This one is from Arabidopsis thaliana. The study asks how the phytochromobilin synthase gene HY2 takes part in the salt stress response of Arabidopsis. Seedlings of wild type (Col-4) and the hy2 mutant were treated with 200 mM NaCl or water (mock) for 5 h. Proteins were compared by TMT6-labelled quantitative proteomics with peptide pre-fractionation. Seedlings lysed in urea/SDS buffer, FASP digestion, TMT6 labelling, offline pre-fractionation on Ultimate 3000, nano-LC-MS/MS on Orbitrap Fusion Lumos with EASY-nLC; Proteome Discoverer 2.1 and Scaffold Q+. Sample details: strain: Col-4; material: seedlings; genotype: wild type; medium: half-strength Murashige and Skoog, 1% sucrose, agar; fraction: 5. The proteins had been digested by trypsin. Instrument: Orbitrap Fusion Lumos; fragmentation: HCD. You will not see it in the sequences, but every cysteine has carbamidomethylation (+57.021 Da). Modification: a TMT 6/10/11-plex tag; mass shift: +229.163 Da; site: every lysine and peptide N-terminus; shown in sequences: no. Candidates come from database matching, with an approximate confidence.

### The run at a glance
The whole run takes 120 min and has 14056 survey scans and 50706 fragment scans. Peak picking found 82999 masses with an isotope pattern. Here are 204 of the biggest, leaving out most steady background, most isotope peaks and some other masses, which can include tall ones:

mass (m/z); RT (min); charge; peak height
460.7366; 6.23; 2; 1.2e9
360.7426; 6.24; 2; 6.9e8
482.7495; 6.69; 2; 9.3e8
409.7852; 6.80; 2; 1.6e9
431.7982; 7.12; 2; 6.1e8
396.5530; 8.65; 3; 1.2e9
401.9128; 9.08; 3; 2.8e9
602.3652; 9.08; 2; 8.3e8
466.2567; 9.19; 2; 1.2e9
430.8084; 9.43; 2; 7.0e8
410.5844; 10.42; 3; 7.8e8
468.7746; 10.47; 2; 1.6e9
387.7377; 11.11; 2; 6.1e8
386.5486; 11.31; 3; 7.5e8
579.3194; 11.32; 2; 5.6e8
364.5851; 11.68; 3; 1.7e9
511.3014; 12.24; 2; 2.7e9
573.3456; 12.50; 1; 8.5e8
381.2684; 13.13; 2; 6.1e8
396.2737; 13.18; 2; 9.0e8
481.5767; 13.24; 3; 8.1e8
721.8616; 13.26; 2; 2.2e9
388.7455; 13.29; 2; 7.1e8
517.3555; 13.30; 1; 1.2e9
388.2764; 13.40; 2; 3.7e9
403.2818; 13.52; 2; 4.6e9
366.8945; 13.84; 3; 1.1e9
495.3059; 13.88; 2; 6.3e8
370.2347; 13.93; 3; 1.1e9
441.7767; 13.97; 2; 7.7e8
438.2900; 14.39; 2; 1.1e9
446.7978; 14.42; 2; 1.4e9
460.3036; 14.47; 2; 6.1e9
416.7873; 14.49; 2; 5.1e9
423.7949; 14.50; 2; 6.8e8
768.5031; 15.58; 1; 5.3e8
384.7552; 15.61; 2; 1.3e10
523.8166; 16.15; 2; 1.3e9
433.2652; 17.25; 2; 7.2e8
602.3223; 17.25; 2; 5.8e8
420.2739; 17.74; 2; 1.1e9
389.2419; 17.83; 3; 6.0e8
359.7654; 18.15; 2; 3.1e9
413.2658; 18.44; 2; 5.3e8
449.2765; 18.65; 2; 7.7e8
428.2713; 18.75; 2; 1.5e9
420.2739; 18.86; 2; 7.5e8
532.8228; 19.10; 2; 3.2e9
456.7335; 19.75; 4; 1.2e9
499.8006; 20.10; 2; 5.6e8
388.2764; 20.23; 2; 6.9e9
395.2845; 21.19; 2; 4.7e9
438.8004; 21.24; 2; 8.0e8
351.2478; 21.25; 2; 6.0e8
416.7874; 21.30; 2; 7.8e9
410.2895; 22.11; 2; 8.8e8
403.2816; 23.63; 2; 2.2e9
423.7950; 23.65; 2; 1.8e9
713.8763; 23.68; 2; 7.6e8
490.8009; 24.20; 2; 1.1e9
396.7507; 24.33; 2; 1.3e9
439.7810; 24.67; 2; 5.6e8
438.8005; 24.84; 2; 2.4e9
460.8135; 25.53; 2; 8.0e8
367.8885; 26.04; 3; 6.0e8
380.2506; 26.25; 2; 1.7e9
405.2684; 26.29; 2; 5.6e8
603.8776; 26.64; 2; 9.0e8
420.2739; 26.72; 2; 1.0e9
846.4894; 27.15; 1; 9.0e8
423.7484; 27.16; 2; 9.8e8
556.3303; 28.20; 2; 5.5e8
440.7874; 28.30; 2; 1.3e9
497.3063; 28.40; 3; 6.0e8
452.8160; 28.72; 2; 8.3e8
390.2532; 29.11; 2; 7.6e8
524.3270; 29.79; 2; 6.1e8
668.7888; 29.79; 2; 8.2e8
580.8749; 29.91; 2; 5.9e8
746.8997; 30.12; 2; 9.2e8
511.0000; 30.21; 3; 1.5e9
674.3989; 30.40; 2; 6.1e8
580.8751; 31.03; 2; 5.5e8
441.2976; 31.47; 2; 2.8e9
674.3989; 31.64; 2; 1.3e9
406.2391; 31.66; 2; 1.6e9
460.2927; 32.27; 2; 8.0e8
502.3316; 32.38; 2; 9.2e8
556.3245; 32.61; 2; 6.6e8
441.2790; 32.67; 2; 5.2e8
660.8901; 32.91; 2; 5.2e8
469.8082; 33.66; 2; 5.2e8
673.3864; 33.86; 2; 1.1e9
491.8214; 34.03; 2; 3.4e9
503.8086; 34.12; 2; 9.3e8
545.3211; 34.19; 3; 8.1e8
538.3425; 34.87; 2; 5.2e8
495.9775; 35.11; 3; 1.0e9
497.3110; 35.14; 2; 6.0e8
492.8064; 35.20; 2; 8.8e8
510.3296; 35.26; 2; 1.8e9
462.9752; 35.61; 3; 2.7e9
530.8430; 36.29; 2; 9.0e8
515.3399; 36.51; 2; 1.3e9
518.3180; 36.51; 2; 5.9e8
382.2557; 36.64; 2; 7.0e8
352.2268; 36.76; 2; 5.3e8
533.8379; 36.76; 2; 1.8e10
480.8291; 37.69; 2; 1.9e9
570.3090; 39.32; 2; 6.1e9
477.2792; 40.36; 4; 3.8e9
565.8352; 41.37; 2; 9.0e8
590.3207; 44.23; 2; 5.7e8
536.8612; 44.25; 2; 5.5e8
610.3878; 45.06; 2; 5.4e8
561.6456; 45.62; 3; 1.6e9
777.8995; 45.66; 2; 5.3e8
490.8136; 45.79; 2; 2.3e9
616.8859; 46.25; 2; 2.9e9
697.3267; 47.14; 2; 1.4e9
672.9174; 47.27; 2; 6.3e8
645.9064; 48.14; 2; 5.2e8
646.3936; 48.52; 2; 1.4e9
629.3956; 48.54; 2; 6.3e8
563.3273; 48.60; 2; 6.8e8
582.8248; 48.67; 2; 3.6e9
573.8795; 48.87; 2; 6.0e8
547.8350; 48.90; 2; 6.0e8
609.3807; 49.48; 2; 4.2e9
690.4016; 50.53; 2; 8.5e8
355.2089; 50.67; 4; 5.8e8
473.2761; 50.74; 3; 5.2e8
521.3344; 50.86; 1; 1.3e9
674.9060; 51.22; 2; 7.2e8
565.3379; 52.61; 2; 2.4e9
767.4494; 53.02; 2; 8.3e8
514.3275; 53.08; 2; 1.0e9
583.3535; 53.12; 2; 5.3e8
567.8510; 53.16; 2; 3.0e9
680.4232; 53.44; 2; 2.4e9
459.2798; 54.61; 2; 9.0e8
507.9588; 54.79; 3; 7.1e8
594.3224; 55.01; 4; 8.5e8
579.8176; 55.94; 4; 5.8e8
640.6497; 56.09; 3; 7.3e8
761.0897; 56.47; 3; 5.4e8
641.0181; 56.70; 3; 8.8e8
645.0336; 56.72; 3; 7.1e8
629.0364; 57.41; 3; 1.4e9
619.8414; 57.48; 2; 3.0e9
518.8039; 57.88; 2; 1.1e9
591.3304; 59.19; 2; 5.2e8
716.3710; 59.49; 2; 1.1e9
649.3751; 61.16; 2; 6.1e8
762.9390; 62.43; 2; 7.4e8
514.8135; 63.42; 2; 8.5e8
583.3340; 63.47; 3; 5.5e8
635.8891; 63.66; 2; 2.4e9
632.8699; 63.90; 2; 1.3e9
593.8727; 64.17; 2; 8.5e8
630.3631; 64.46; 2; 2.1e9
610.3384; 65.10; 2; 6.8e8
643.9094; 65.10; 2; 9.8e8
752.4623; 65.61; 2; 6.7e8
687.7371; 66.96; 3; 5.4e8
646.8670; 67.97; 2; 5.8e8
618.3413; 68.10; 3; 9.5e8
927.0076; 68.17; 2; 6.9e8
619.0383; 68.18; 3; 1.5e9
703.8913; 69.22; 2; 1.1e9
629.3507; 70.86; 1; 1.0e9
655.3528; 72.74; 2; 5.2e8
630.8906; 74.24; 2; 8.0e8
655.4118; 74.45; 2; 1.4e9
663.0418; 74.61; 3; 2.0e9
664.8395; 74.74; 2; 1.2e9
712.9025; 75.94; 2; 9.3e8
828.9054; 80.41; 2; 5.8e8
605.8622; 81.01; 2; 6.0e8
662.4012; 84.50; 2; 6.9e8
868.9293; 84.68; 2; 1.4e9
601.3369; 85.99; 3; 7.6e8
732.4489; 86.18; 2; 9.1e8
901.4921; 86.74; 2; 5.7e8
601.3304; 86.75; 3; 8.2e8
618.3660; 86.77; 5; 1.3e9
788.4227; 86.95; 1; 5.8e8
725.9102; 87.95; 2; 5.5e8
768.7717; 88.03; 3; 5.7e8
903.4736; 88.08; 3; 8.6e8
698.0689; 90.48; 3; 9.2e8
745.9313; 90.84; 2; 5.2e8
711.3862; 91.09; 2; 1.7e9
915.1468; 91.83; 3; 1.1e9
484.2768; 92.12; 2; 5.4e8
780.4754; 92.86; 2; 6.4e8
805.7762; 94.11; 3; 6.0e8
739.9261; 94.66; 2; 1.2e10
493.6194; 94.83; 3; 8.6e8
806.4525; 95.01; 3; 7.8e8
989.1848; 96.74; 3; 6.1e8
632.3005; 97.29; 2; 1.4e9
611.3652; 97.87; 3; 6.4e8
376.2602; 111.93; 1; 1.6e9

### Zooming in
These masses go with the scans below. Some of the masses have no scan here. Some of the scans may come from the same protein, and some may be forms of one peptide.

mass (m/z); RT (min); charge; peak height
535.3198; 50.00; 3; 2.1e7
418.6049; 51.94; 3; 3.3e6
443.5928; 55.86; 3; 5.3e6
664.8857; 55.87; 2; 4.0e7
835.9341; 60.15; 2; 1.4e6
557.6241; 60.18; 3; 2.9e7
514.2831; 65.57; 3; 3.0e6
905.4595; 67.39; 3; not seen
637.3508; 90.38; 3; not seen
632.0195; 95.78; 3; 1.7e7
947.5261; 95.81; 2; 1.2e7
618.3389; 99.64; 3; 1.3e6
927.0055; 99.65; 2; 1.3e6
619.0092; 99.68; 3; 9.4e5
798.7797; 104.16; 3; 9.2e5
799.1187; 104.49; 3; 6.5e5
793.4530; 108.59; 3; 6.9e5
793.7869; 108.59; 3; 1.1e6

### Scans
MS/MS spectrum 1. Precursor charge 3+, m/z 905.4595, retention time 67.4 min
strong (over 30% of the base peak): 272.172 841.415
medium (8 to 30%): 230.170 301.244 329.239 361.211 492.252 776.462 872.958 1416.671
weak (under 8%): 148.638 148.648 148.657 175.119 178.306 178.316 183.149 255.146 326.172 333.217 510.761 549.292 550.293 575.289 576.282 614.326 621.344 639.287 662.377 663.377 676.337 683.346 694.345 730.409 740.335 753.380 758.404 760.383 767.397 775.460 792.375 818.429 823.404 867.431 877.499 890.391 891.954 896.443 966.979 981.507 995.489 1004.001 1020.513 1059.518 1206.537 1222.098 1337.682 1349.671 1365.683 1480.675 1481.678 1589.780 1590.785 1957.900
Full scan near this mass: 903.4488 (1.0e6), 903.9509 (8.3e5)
Possible peptides:
1. MYQRPDMITPGVDAQGQPLDPR (0.99)
Protein: Splicing factor U2af small subunit A (U2AF35A, Q9S709)
Marked peaks:
- y1, 175.12
- tag ion, 230.17
- y2-17, 255.15
- y2, 272.17
- internal PLD, 326.17
- a1, 333.22
- b1, 361.21
- b6^2, 510.76
- b7^2, 576.28
- b9^2, 683.35
- b11^2, 760.38
- b13^2, 867.43
- y17-18^2, 896.44
- b15^2, 966.98
- y9, 981.51
- b16^2, 995.49
- b6, 1020.51
- b17^2, 1059.52
- b20^2, 1222.10
- a9, 1337.68
- y13, 1349.67
- b9, 1365.68

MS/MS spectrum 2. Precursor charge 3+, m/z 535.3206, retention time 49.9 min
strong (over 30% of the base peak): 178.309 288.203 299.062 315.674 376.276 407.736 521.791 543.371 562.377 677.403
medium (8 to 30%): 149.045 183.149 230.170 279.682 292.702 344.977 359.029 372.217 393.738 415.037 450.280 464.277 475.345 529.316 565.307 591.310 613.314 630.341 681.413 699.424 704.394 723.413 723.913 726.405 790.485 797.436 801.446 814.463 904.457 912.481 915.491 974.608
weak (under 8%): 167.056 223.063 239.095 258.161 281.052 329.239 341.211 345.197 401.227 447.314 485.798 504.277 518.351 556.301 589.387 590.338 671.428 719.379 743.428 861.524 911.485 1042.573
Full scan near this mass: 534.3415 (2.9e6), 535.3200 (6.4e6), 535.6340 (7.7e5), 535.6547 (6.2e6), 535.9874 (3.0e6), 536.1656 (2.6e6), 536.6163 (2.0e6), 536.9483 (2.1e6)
Possible peptides:
1. REDLALDSVK (0.99)
Protein: DEAD-box ATP-dependent RNA helicase 38 (RH38, Q93ZG7)
Marked peaks:
- tag ion, 230.17
- b2^2, 258.16
- b3^2, 315.67
- b4^2, 372.22
- y1, 376.28
- b5^2, 407.74
- b6^2, 464.28
- y2, 475.35
- b7^2, 521.79
- precursor-18^3, 529.32
- b8-18^2, 556.30
- y3, 562.38
- b8^2, 565.31
- b3-17, 613.31
- b3, 630.34
- y4, 677.40
- b4-17, 726.41
- b4, 743.43
- y5, 790.49
- b5-17, 797.44
- b5, 814.46
- y6, 861.52
- y7, 974.61
- b7, 1042.57

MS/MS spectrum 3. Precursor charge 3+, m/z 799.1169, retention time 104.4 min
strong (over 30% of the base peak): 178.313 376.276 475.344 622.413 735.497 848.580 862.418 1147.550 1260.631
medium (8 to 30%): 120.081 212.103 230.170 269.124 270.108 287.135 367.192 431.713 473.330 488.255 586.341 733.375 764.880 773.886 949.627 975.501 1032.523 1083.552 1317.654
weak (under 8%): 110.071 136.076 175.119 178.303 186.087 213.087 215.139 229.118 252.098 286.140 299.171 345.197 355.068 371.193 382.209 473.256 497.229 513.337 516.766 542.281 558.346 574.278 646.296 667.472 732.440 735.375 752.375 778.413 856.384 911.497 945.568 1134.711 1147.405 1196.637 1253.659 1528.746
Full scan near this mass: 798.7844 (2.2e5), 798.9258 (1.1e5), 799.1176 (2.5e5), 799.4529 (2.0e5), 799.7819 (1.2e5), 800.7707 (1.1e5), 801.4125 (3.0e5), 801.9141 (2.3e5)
Possible peptides:
1. DQIM[Oxidation]ELGDIGQTIIFVK at M+1 (0.99)
Protein: DEAD-box ATP-dependent RNA helicase 38 (RH38, Q93ZG7)
Marked peaks:
- immonium F, 120.08
- internal GQ, 186.09
- internal TI, 215.14
- internal DI, 229.12
- tag ion, 230.17
- internal GQT-18, 269.12
- internal LGD, 286.14
- internal GQT, 287.14
- internal IGQ, 299.17
- b1, 345.20
- y1, 376.28
- b2, 473.26
- y2, 475.34
- a3, 558.35
- b3, 586.34
- y3, 622.41
- b4, 733.38
- y4, 735.50
- y5, 848.58
- b5, 862.42
- y6, 949.63
- b6, 975.50
- b7, 1032.52
- b8-64, 1083.55
- y8, 1134.71
- b8, 1147.55
- b9-64, 1196.64
- b10-64, 1253.66
- b9, 1260.63
- b10, 1317.65
- b12-18, 1528.75

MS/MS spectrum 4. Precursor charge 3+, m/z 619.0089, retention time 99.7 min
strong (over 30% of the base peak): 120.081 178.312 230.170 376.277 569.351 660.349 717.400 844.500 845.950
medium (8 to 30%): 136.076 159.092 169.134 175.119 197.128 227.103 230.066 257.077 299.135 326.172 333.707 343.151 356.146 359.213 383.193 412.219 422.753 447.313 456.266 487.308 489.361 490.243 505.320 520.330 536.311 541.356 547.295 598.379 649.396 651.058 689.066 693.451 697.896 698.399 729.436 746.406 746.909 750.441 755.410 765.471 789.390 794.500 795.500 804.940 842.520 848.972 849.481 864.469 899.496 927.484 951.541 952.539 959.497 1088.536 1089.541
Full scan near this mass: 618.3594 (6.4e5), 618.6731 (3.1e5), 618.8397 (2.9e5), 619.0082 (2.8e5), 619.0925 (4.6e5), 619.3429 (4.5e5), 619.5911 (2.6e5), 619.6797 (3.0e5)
Possible peptides:
1. EPIPVEGLEGLWER at M+2 (0.99)
Protein: Monolignol oxidoreductase AtBBE-like 15 (MEE23, O64743)
Marked peaks:
- immonium W, 159.09
- y1, 175.12
- tag ion, 230.17
- internal PVE, 326.17
- b1, 359.21
- internal PVEG, 383.19
- b2, 456.27
- y3, 490.24
- internal PIPVE, 536.31
- a3, 541.36
- b3, 569.35
- y5, 660.35
- b5, 765.47
- y6, 789.39
- b7, 951.54
- b7 M+1, 952.54
- y8, 959.50
- y9, 1088.54
- y9 M+1, 1089.54

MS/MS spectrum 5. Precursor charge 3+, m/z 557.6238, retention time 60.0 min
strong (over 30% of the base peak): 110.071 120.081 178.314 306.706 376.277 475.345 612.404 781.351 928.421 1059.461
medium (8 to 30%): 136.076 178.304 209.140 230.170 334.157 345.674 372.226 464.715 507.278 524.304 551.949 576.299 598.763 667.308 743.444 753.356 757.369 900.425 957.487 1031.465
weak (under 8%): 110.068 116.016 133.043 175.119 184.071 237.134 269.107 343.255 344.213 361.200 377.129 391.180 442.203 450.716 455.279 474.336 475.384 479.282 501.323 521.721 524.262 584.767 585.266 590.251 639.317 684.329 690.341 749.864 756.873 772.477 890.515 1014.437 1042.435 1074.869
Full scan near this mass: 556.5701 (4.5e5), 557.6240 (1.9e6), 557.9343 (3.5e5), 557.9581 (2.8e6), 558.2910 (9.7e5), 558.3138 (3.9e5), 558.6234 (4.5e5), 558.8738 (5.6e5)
Possible peptides:
1. GGYCNFMHVK (0.99)
Protein: Splicing factor U2af small subunit A (U2AF35A, Q9S709) (or a close relative)
Marked peaks:
- immonium H, 110.07
- immonium F, 120.08
- immonium C(cam), 133.04
- immonium Y, 136.08
- internal HV-28, 209.14
- tag ion, 230.17
- internal HV, 237.13
- internal MH, 269.11
- y3^2, 306.71
- b2, 344.21
- y4^2, 372.23
- y1, 376.28
- y2, 475.35
- a3, 479.28
- b3, 507.28
- precursor-17^3, 551.95
- b8-17^2, 590.25
- b8^2, 598.76
- y3, 612.40
- a4, 639.32
- b4, 667.31
- y9-17^2, 684.33
- y4, 743.44
- a5, 753.36
- b5, 781.35
- y5, 890.52
- a6, 900.43
- b6, 928.42
- a7, 1031.47
- b7-17, 1042.44
- b7, 1059.46

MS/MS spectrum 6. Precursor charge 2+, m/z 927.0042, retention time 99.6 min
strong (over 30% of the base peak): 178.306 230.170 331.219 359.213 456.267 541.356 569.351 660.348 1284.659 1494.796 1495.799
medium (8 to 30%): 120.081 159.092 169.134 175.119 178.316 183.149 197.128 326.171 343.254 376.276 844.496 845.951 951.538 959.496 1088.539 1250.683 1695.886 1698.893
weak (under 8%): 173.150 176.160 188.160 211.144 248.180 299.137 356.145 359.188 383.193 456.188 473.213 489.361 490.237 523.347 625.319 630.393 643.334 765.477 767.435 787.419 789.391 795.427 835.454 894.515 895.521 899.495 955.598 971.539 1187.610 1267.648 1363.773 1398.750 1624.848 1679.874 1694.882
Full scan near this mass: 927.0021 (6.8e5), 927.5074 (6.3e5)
Possible peptides:
1. EPIPVEGLEGLWER (0.99)
Protein: Monolignol oxidoreductase AtBBE-like 15 (MEE23, O64743)
Marked peaks:
- immonium W, 159.09
- internal PV-28, 169.13
- y1, 175.12
- internal PI-28, 183.15
- internal PV, 197.13
- internal PI, 211.14
- tag ion, 230.17
- internal PVE, 326.17
- a1, 331.22
- b1, 359.21
- internal PVEG, 383.19
- b2, 456.27
- y3-17, 473.21
- y3, 490.24
- a3, 541.36
- b3, 569.35
- internal PVEGLE, 625.32
- y5, 660.35
- b5, 765.48
- y6, 789.39
- b6, 894.52
- b6 M+1, 895.52
- b7, 951.54
- y8, 959.50
- y9, 1088.54
- y10, 1187.61
- b10, 1250.68
- y11, 1284.66
- b11, 1363.77
- y13, 1494.80
- y13 M+1, 1495.80

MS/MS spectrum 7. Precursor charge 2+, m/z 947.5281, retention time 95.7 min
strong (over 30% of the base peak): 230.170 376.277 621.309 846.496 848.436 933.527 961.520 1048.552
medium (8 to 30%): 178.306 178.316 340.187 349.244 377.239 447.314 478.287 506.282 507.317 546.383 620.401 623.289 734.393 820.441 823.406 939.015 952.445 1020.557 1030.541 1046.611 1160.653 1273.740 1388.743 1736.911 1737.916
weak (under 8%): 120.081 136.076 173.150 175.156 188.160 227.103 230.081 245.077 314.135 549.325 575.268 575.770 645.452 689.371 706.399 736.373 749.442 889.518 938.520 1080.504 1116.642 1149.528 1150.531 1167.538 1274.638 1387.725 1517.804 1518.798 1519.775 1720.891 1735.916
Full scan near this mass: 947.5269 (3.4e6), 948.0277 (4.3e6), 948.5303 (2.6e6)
Possible peptides:
1. FEDLNLSPELMK (0.99)
Protein: DEAD-box ATP-dependent RNA helicase 38 (RH38, Q93ZG7)
Marked peaks:
- immonium F, 120.08
- internal PE, 227.10
- tag ion, 230.17
- internal ED, 245.08
- internal SPE, 314.14
- internal PEL, 340.19
- a1, 349.24
- y1, 376.28
- b1, 377.24
- a2, 478.29
- b2, 506.28
- y2, 507.32
- y3, 620.40
- b3, 621.31
- a4, 706.40
- b4, 734.39
- y4, 749.44
- a5, 820.44
- y5, 846.50
- b5, 848.44
- y6, 933.53
- precursor-18^2, 938.52
- precursor-17^2, 939.02
- b6, 961.52
- a7, 1020.56
- b7-18, 1030.54
- y7, 1046.61
- b7, 1048.55
- y8, 1160.65
- y9, 1273.74
- b9, 1274.64
- b10, 1387.73
- y11, 1517.80
- y11 M+1, 1518.80
Likely also present: YDDLSEQSFYM[Oxidation]VGGIDEVVAK, charge 3, m/z 947.14; its peaks: y2 447.31, y3 546.38, b3 623.29, y4 645.45, b4 736.37, b5 823.41, y6 889.52, b6 952.45, b7 1080.50, y9 1116.64, b8 1167.54

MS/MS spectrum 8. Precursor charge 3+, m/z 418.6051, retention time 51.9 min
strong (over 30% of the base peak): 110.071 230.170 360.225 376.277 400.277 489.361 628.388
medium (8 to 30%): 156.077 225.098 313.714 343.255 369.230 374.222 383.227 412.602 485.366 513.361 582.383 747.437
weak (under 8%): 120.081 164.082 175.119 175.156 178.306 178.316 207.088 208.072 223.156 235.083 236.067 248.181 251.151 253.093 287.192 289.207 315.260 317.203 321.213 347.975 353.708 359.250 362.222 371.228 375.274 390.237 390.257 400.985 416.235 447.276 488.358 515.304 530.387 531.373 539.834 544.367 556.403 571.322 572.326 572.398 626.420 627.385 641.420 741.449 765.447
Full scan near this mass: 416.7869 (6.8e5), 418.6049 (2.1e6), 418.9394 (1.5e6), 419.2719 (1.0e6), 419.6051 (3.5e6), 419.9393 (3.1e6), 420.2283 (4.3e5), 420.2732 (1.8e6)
Possible peptides:
1. LGLN[Deamidated]HLK (0.99)
Protein: DEAD-box ATP-dependent RNA helicase 38 (RH38, Q93ZG7)
Marked peaks:
- immonium H, 110.07
- internal HL-28, 223.16
- internal N[Deamidated]H-28, 225.10
- tag ion, 230.17
- internal HL, 251.15
- internal N[Deamidated]H, 253.09
- y3^2, 313.71
- a1, 315.26
- b1, 343.26
- y1-17, 359.25
- y4^2, 371.23
- b5-18^2, 374.22
- y1, 376.28
- b5^2, 383.23
- b2, 400.28
- precursor-18^3, 412.60
- a3, 485.37
- y2, 489.36
- b3, 513.36
- y3, 626.42
- b4, 628.39
- y4, 741.45
- b5-18, 747.44
- b5, 765.45

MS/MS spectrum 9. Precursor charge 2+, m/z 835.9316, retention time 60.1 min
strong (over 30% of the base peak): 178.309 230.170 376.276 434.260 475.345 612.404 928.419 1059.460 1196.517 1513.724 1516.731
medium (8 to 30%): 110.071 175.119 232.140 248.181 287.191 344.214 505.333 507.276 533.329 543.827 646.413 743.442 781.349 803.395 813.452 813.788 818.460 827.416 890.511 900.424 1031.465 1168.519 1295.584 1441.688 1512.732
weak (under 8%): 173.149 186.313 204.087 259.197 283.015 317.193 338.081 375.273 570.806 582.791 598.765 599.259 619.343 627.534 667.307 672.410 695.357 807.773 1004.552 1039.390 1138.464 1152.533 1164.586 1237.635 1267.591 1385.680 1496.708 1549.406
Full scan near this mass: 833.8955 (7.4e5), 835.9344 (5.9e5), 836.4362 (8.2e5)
Same neutral mass as scan 5, at another charge and at about the same time. Shared peaks include scan 5's b6, b7, b8^2, y1, y2, y3, y4 and y5.
Possible peptides:
1. GGYCNFMHVK (0.99)
Protein: Splicing factor U2af small subunit A (U2AF35A, Q9S709) (or a close relative)
Marked peaks:
- immonium H, 110.07
- tag ion, 230.17
- a1, 259.20
- b1, 287.19
- b2, 344.21
- y1, 376.28
- y2, 475.35
- b3, 507.28
- y7^2, 582.79
- b8^2, 598.77
- y3, 612.40
- b4, 667.31
- y4, 743.44
- b5, 781.35
- precursor-17^2, 827.42
- y5, 890.51
- a6, 900.42
- b6, 928.42
- y6, 1004.55
- a7, 1031.47
- b7, 1059.46
- y7, 1164.59
- a8, 1168.52
- b8, 1196.52
- a9, 1267.59
- b9, 1295.58

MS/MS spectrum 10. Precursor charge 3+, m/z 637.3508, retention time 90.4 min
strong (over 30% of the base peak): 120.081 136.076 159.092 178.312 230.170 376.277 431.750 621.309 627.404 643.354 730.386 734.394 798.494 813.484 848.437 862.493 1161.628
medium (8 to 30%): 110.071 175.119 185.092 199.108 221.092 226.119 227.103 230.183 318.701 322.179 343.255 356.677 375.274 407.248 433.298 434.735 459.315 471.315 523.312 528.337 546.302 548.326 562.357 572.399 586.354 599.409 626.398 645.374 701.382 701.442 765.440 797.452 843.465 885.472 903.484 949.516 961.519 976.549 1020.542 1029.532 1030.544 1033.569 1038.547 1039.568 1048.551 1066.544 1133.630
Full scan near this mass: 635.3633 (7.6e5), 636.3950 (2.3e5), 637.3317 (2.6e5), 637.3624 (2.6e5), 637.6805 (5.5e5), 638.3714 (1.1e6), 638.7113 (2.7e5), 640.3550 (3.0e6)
Relative to scan 7, the neutral mass is about 15.99 Da heavier. Recurring here: scan 7's b3, b4, b5, b6, b7 and y1. Moved by the same mass: scan 7's y2 to 523.31, y4 to 765.44, y5 to 862.49, y6 to 949.52.
Possible peptides:
1. FEDLNLSPELM[Oxidation]K (0.99)
Protein: DEAD-box ATP-dependent RNA helicase 38 (RH38, Q93ZG7)
Marked peaks:
- immonium F, 120.08
- tag ion, 230.17
- y3^2, 318.70
- y1, 376.28
- y5^2, 431.75
- y2-64, 459.32
- y2, 523.31
- y3-64, 572.40
- b3, 621.31
- y9^2, 645.37
- y4-64, 701.44
- b4, 734.39
- y4, 765.44
- y5-64, 798.49
- b5, 848.44
- y5, 862.49
- y6, 949.52
- b6, 961.52
- b7-18, 1030.54
- b7, 1048.55
Likely also present: GWLDTTYLSPSGNLR, charge 3, m/z 637.01; its peaks: y1 175.12, y5 546.30, b3 586.35, y6 643.35, b4 701.38, y7 730.39, y8 843.47, b6 903.48, b7 1066.54

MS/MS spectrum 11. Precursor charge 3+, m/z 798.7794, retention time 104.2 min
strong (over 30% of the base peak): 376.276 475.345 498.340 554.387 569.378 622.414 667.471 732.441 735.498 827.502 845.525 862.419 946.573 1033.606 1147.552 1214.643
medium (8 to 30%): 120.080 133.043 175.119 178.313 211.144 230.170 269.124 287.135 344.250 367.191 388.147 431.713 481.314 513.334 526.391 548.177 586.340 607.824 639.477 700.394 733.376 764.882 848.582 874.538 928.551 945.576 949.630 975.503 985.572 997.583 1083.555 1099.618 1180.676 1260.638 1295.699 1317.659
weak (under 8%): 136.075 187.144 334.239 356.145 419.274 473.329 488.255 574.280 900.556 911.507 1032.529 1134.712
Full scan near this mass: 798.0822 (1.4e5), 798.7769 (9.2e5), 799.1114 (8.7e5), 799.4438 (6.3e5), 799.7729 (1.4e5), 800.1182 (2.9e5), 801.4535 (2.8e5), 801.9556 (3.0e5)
Possible peptides:
1. DQIM[Oxidation]ELGDIGQTIIFVK (0.90)
Protein: DEAD-box ATP-dependent RNA helicase 38 (RH38, Q93ZG7)
Marked peaks:
- immonium F, 120.08
- tag ion, 230.17
- internal GQT-18, 269.12
- internal GQT, 287.14
- y1, 376.28
- y2, 475.35
- b3, 586.34
- y3, 622.41
- b4, 733.38
- y4, 735.50
- y5, 848.58
- b5, 862.42
- b6-64, 911.51
- y6, 949.63
- b6, 975.50
- b7, 1032.53
- b8-64, 1083.56
- y8, 1134.71
- b8, 1147.55
- b9, 1260.64
- b10, 1317.66

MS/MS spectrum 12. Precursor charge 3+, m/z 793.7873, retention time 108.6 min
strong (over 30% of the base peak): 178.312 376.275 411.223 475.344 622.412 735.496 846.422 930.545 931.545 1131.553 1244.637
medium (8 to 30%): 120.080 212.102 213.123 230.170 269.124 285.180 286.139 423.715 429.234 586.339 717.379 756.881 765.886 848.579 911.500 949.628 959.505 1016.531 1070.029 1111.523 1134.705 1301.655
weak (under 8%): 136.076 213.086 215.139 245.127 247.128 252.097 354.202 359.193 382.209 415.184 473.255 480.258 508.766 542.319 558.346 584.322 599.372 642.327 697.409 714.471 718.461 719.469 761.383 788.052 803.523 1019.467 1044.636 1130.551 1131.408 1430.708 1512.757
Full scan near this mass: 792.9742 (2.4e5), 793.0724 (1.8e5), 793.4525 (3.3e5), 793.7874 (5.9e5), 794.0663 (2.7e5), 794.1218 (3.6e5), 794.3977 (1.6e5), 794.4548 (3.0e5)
Possible peptides:
1. DQIMELGDIGQTIIFVK at M+1 (0.99)
Protein: DEAD-box ATP-dependent RNA helicase 38 (RH38, Q93ZG7)
Marked peaks:
- immonium F, 120.08
- internal TI, 215.14
- tag ion, 230.17
- internal LGD, 286.14
- y1, 376.28
- internal ELGD, 415.18
- b2, 473.26
- y2, 475.34
- a3, 558.35
- b3, 586.34
- y3, 622.41
- b4, 717.38
- y4, 735.50
- b5, 846.42
- y5, 848.58
- y6, 949.63
- b6, 959.51
- b7, 1016.53
- b8, 1131.55
- y8, 1134.71
- b9, 1244.64
- b10, 1301.66
- b12-18, 1512.76

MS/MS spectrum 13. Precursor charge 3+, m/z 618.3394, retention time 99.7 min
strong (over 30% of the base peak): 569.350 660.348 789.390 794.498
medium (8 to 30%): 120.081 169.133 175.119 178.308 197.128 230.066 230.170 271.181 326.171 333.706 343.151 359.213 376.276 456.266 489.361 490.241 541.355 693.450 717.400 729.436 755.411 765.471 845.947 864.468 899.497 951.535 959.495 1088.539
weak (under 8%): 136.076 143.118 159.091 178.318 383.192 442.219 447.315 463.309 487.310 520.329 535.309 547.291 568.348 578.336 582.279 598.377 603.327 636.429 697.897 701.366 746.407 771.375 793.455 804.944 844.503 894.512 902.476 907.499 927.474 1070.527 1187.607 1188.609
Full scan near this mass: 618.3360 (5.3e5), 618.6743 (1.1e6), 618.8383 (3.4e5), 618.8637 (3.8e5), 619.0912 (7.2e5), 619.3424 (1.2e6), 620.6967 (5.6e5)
Same neutral mass as scan 6, in a different charge state and at about the same time. The peaks in common include that scan's b7, y1, y3, y5, y6, y8, y9 and y10.
Possible peptides:
1. EPIPVEGLEGLWER (0.99)
Protein: Monolignol oxidoreductase AtBBE-like 15 (MEE23, O64743)
Marked peaks:
- immonium W, 159.09
- internal PV-28, 169.13
- y1, 175.12
- internal PV, 197.13
- tag ion, 230.17
- internal PVE, 326.17
- b1, 359.21
- internal PVEG, 383.19
- b2, 456.27
- y3, 490.24
- a3, 541.36
- b3, 569.35
- y4, 603.33
- y5, 660.35
- b5, 765.47
- y6-18, 771.38
- y6, 789.39
- b6, 894.51
- y7, 902.48
- b7, 951.54
- y8, 959.50
- y9-18, 1070.53
- y9, 1088.54
- y10, 1187.61
- y10 M+1, 1188.61

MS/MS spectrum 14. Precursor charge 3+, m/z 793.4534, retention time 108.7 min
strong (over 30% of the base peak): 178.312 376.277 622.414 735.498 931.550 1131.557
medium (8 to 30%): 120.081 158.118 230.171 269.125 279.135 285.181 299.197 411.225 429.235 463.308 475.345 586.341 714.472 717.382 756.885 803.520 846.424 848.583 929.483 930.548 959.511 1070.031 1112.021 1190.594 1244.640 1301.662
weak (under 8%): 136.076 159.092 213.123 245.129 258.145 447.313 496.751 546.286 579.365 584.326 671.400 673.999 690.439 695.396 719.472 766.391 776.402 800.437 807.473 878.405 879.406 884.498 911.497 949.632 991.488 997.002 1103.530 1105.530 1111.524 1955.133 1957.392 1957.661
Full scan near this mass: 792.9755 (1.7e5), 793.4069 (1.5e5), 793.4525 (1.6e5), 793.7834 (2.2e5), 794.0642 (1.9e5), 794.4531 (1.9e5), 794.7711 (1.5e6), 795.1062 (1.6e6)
Relative to scan 11, the neutral mass is about 15.98 Da lighter. Shared peaks include scan 11's b3, y1, y2, y3, y4, y5 and y6. Moved by the same mass: scan 11's b4 to 717.38, b5 to 846.42, b6 to 959.51, b8 to 1131.56, b9 to 1244.64.
Possible peptides:
1. DQIMELGDIGQTIIFVK (0.99)
Protein: DEAD-box ATP-dependent RNA helicase 38 (RH38, Q93ZG7)
Marked peaks:
- immonium F, 120.08
- tag ion, 230.17
- y1, 376.28
- y2, 475.35
- b3, 586.34
- y3, 622.41
- b4, 717.38
- y4, 735.50
- b5, 846.42
- y5, 848.58
- y6, 949.63
- b6, 959.51
- b8, 1131.56
- b9, 1244.64
- b10, 1301.66

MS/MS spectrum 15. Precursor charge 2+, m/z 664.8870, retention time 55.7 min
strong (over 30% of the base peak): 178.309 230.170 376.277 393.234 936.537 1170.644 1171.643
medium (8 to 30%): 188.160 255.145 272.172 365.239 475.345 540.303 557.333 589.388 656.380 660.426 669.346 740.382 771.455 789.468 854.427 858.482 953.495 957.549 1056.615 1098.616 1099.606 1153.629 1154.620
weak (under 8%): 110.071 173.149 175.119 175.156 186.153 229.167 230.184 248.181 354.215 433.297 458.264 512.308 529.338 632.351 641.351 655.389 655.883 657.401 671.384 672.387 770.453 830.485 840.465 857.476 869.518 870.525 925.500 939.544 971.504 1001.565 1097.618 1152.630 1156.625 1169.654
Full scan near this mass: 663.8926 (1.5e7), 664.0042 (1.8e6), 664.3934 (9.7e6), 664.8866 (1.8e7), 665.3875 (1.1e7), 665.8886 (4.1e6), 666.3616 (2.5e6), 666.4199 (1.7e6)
Possible peptides:
1. YFEANVK (0.99)
Protein: DEAD-box ATP-dependent RNA helicase 38 (RH38, Q93ZG7)
Marked peaks:
- tag ion, 230.17
- a1, 365.24
- y1, 376.28
- b1, 393.23
- y2, 475.35
- a2, 512.31
- b2, 540.30
- y3, 589.39
- a3, 641.35
- precursor-18^2, 655.88
- y4, 660.43
- b3, 669.35
- b4, 740.38
- y5-18, 771.46
- y5, 789.47
- b5, 854.43
- a6, 925.50
- y6, 936.54
- b6, 953.50

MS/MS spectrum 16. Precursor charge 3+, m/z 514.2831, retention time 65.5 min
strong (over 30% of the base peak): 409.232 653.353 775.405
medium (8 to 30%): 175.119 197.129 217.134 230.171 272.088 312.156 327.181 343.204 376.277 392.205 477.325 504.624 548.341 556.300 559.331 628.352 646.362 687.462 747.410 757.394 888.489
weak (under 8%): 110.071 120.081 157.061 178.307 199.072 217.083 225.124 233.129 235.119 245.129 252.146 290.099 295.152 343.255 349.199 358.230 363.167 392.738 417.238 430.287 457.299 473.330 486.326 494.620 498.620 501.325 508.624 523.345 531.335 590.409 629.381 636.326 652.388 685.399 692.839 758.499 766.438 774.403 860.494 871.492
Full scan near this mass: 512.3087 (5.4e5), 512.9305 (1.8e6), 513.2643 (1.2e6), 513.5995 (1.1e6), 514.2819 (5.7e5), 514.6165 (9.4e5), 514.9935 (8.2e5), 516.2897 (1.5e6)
Possible peptides:
1. ISESEIPFPHR (0.99)
Protein: Monolignol oxidoreductase AtBBE-like 15 (MEE23, O64743)
Marked peaks:
- immonium H, 110.07
- immonium F, 120.08
- y1, 175.12
- internal SE-18, 199.07
- internal SE, 217.08
- internal PF-28, 217.13
- tag ion, 230.17
- internal PH, 235.12
- internal PF, 245.13
- y2-17, 295.15
- y5^2, 327.18
- b1, 343.26
- y3-17, 392.21
- y3, 409.23
- b2, 430.29
- a3, 531.34
- y4, 556.30
- b3, 559.33
- b4-18, 628.35
- y5-17, 636.33
- b4, 646.36
- y5, 653.35
- a5, 747.41
- b5-18, 757.39
- y6, 766.44
- b5, 775.41
- a6, 860.49
- b6, 888.49

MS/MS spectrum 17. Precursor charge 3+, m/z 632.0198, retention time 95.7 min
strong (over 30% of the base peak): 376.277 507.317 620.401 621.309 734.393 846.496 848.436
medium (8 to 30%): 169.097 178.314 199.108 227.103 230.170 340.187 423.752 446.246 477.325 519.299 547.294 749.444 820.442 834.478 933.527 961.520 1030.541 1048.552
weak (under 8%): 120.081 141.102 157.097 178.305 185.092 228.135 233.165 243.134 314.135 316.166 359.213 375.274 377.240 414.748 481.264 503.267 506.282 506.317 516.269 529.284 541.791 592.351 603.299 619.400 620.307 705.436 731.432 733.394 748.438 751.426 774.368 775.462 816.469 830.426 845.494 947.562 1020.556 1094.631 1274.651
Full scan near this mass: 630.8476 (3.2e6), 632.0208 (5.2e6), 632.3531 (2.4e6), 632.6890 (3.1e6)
The same neutral mass as scan 7, in a different charge state and at about the same time. Shared peaks include scan 7's b7, b9, y1, y2, y3, y4, y5 and y6.
Possible peptides:
1. FEDLNLSPELMK (0.99)
Protein: DEAD-box ATP-dependent RNA helicase 38 (RH38, Q93ZG7)
Marked peaks:
- immonium F, 120.08
- internal SP-28, 157.10
- internal SP, 185.09
- internal PE-28, 199.11
- internal PE, 227.10
- internal LN, 228.14
- tag ion, 230.17
- internal EL, 243.13
- internal SPE, 314.14
- internal PEL, 340.19
- y1, 376.28
- b1, 377.24
- y5-18^2, 414.75
- y5^2, 423.75
- b2, 506.28
- y2, 507.32
- b3-18, 603.30
- y3, 620.40
- b3, 621.31
- y4-18, 731.43
- b4, 734.39
- y4, 749.44
- a5, 820.44
- b5-18, 830.43
- y5, 846.50
- b5, 848.44
- y6, 933.53
- b6, 961.52
- a7, 1020.56
- b7-18, 1030.54
- b7, 1048.55
- b9, 1274.65

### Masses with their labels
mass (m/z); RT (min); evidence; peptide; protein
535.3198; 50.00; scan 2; REDLALDSVK; RH38
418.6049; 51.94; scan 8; LGLN[Deamidated]HLK; RH38
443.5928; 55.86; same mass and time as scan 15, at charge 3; YFEANVK; RH38
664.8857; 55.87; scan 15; YFEANVK; RH38
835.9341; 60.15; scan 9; GGYCNFMHVK; U2AF35A (or a close relative)
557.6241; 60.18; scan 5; GGYCNFMHVK; U2AF35A (or a close relative)
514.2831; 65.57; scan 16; ISESEIPFPHR; MEE23
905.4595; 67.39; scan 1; MYQRPDMITPGVDAQGQPLDPR; U2AF35A
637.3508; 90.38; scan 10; FEDLNLSPELM[Oxidation]K; RH38
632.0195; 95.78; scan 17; FEDLNLSPELMK; RH38
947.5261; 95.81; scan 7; FEDLNLSPELMK; RH38
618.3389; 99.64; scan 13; EPIPVEGLEGLWER; MEE23
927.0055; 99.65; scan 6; EPIPVEGLEGLWER; MEE23
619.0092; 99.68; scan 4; EPIPVEGLEGLWER at M+2; MEE23
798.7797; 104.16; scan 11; DQIM[Oxidation]ELGDIGQTIIFVK; RH38
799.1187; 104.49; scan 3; DQIM[Oxidation]ELGDIGQTIIFVK at M+1; RH38
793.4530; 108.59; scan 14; DQIMELGDIGQTIIFVK; RH38
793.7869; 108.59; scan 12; DQIMELGDIGQTIIFVK at M+1; RH38

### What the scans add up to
- Scans 1, 5 and 9: 2 peptides of Splicing factor U2af small subunit A (U2AF35A, Q9S709). These scans cover residues 51-72 and 165-174 of its 296 residues. 1 of the peptides could also come from a close relative.
- Scans 2, 3, 7, 8, 10, 11, 12, 14, 15 and 17: 5 peptides of DEAD-box ATP-dependent RNA helicase 38 (RH38, Q93ZG7). These scans cover residues 93-104, 234-240, 305-314, 332-348 and 467-473 of its 496 residues.
- Scans 4, 6, 13 and 16: 2 peptides of Monolignol oxidoreductase AtBBE-like 15 (MEE23, O64743). These scans cover residues 386-399 and 420-430 of its 532 residues.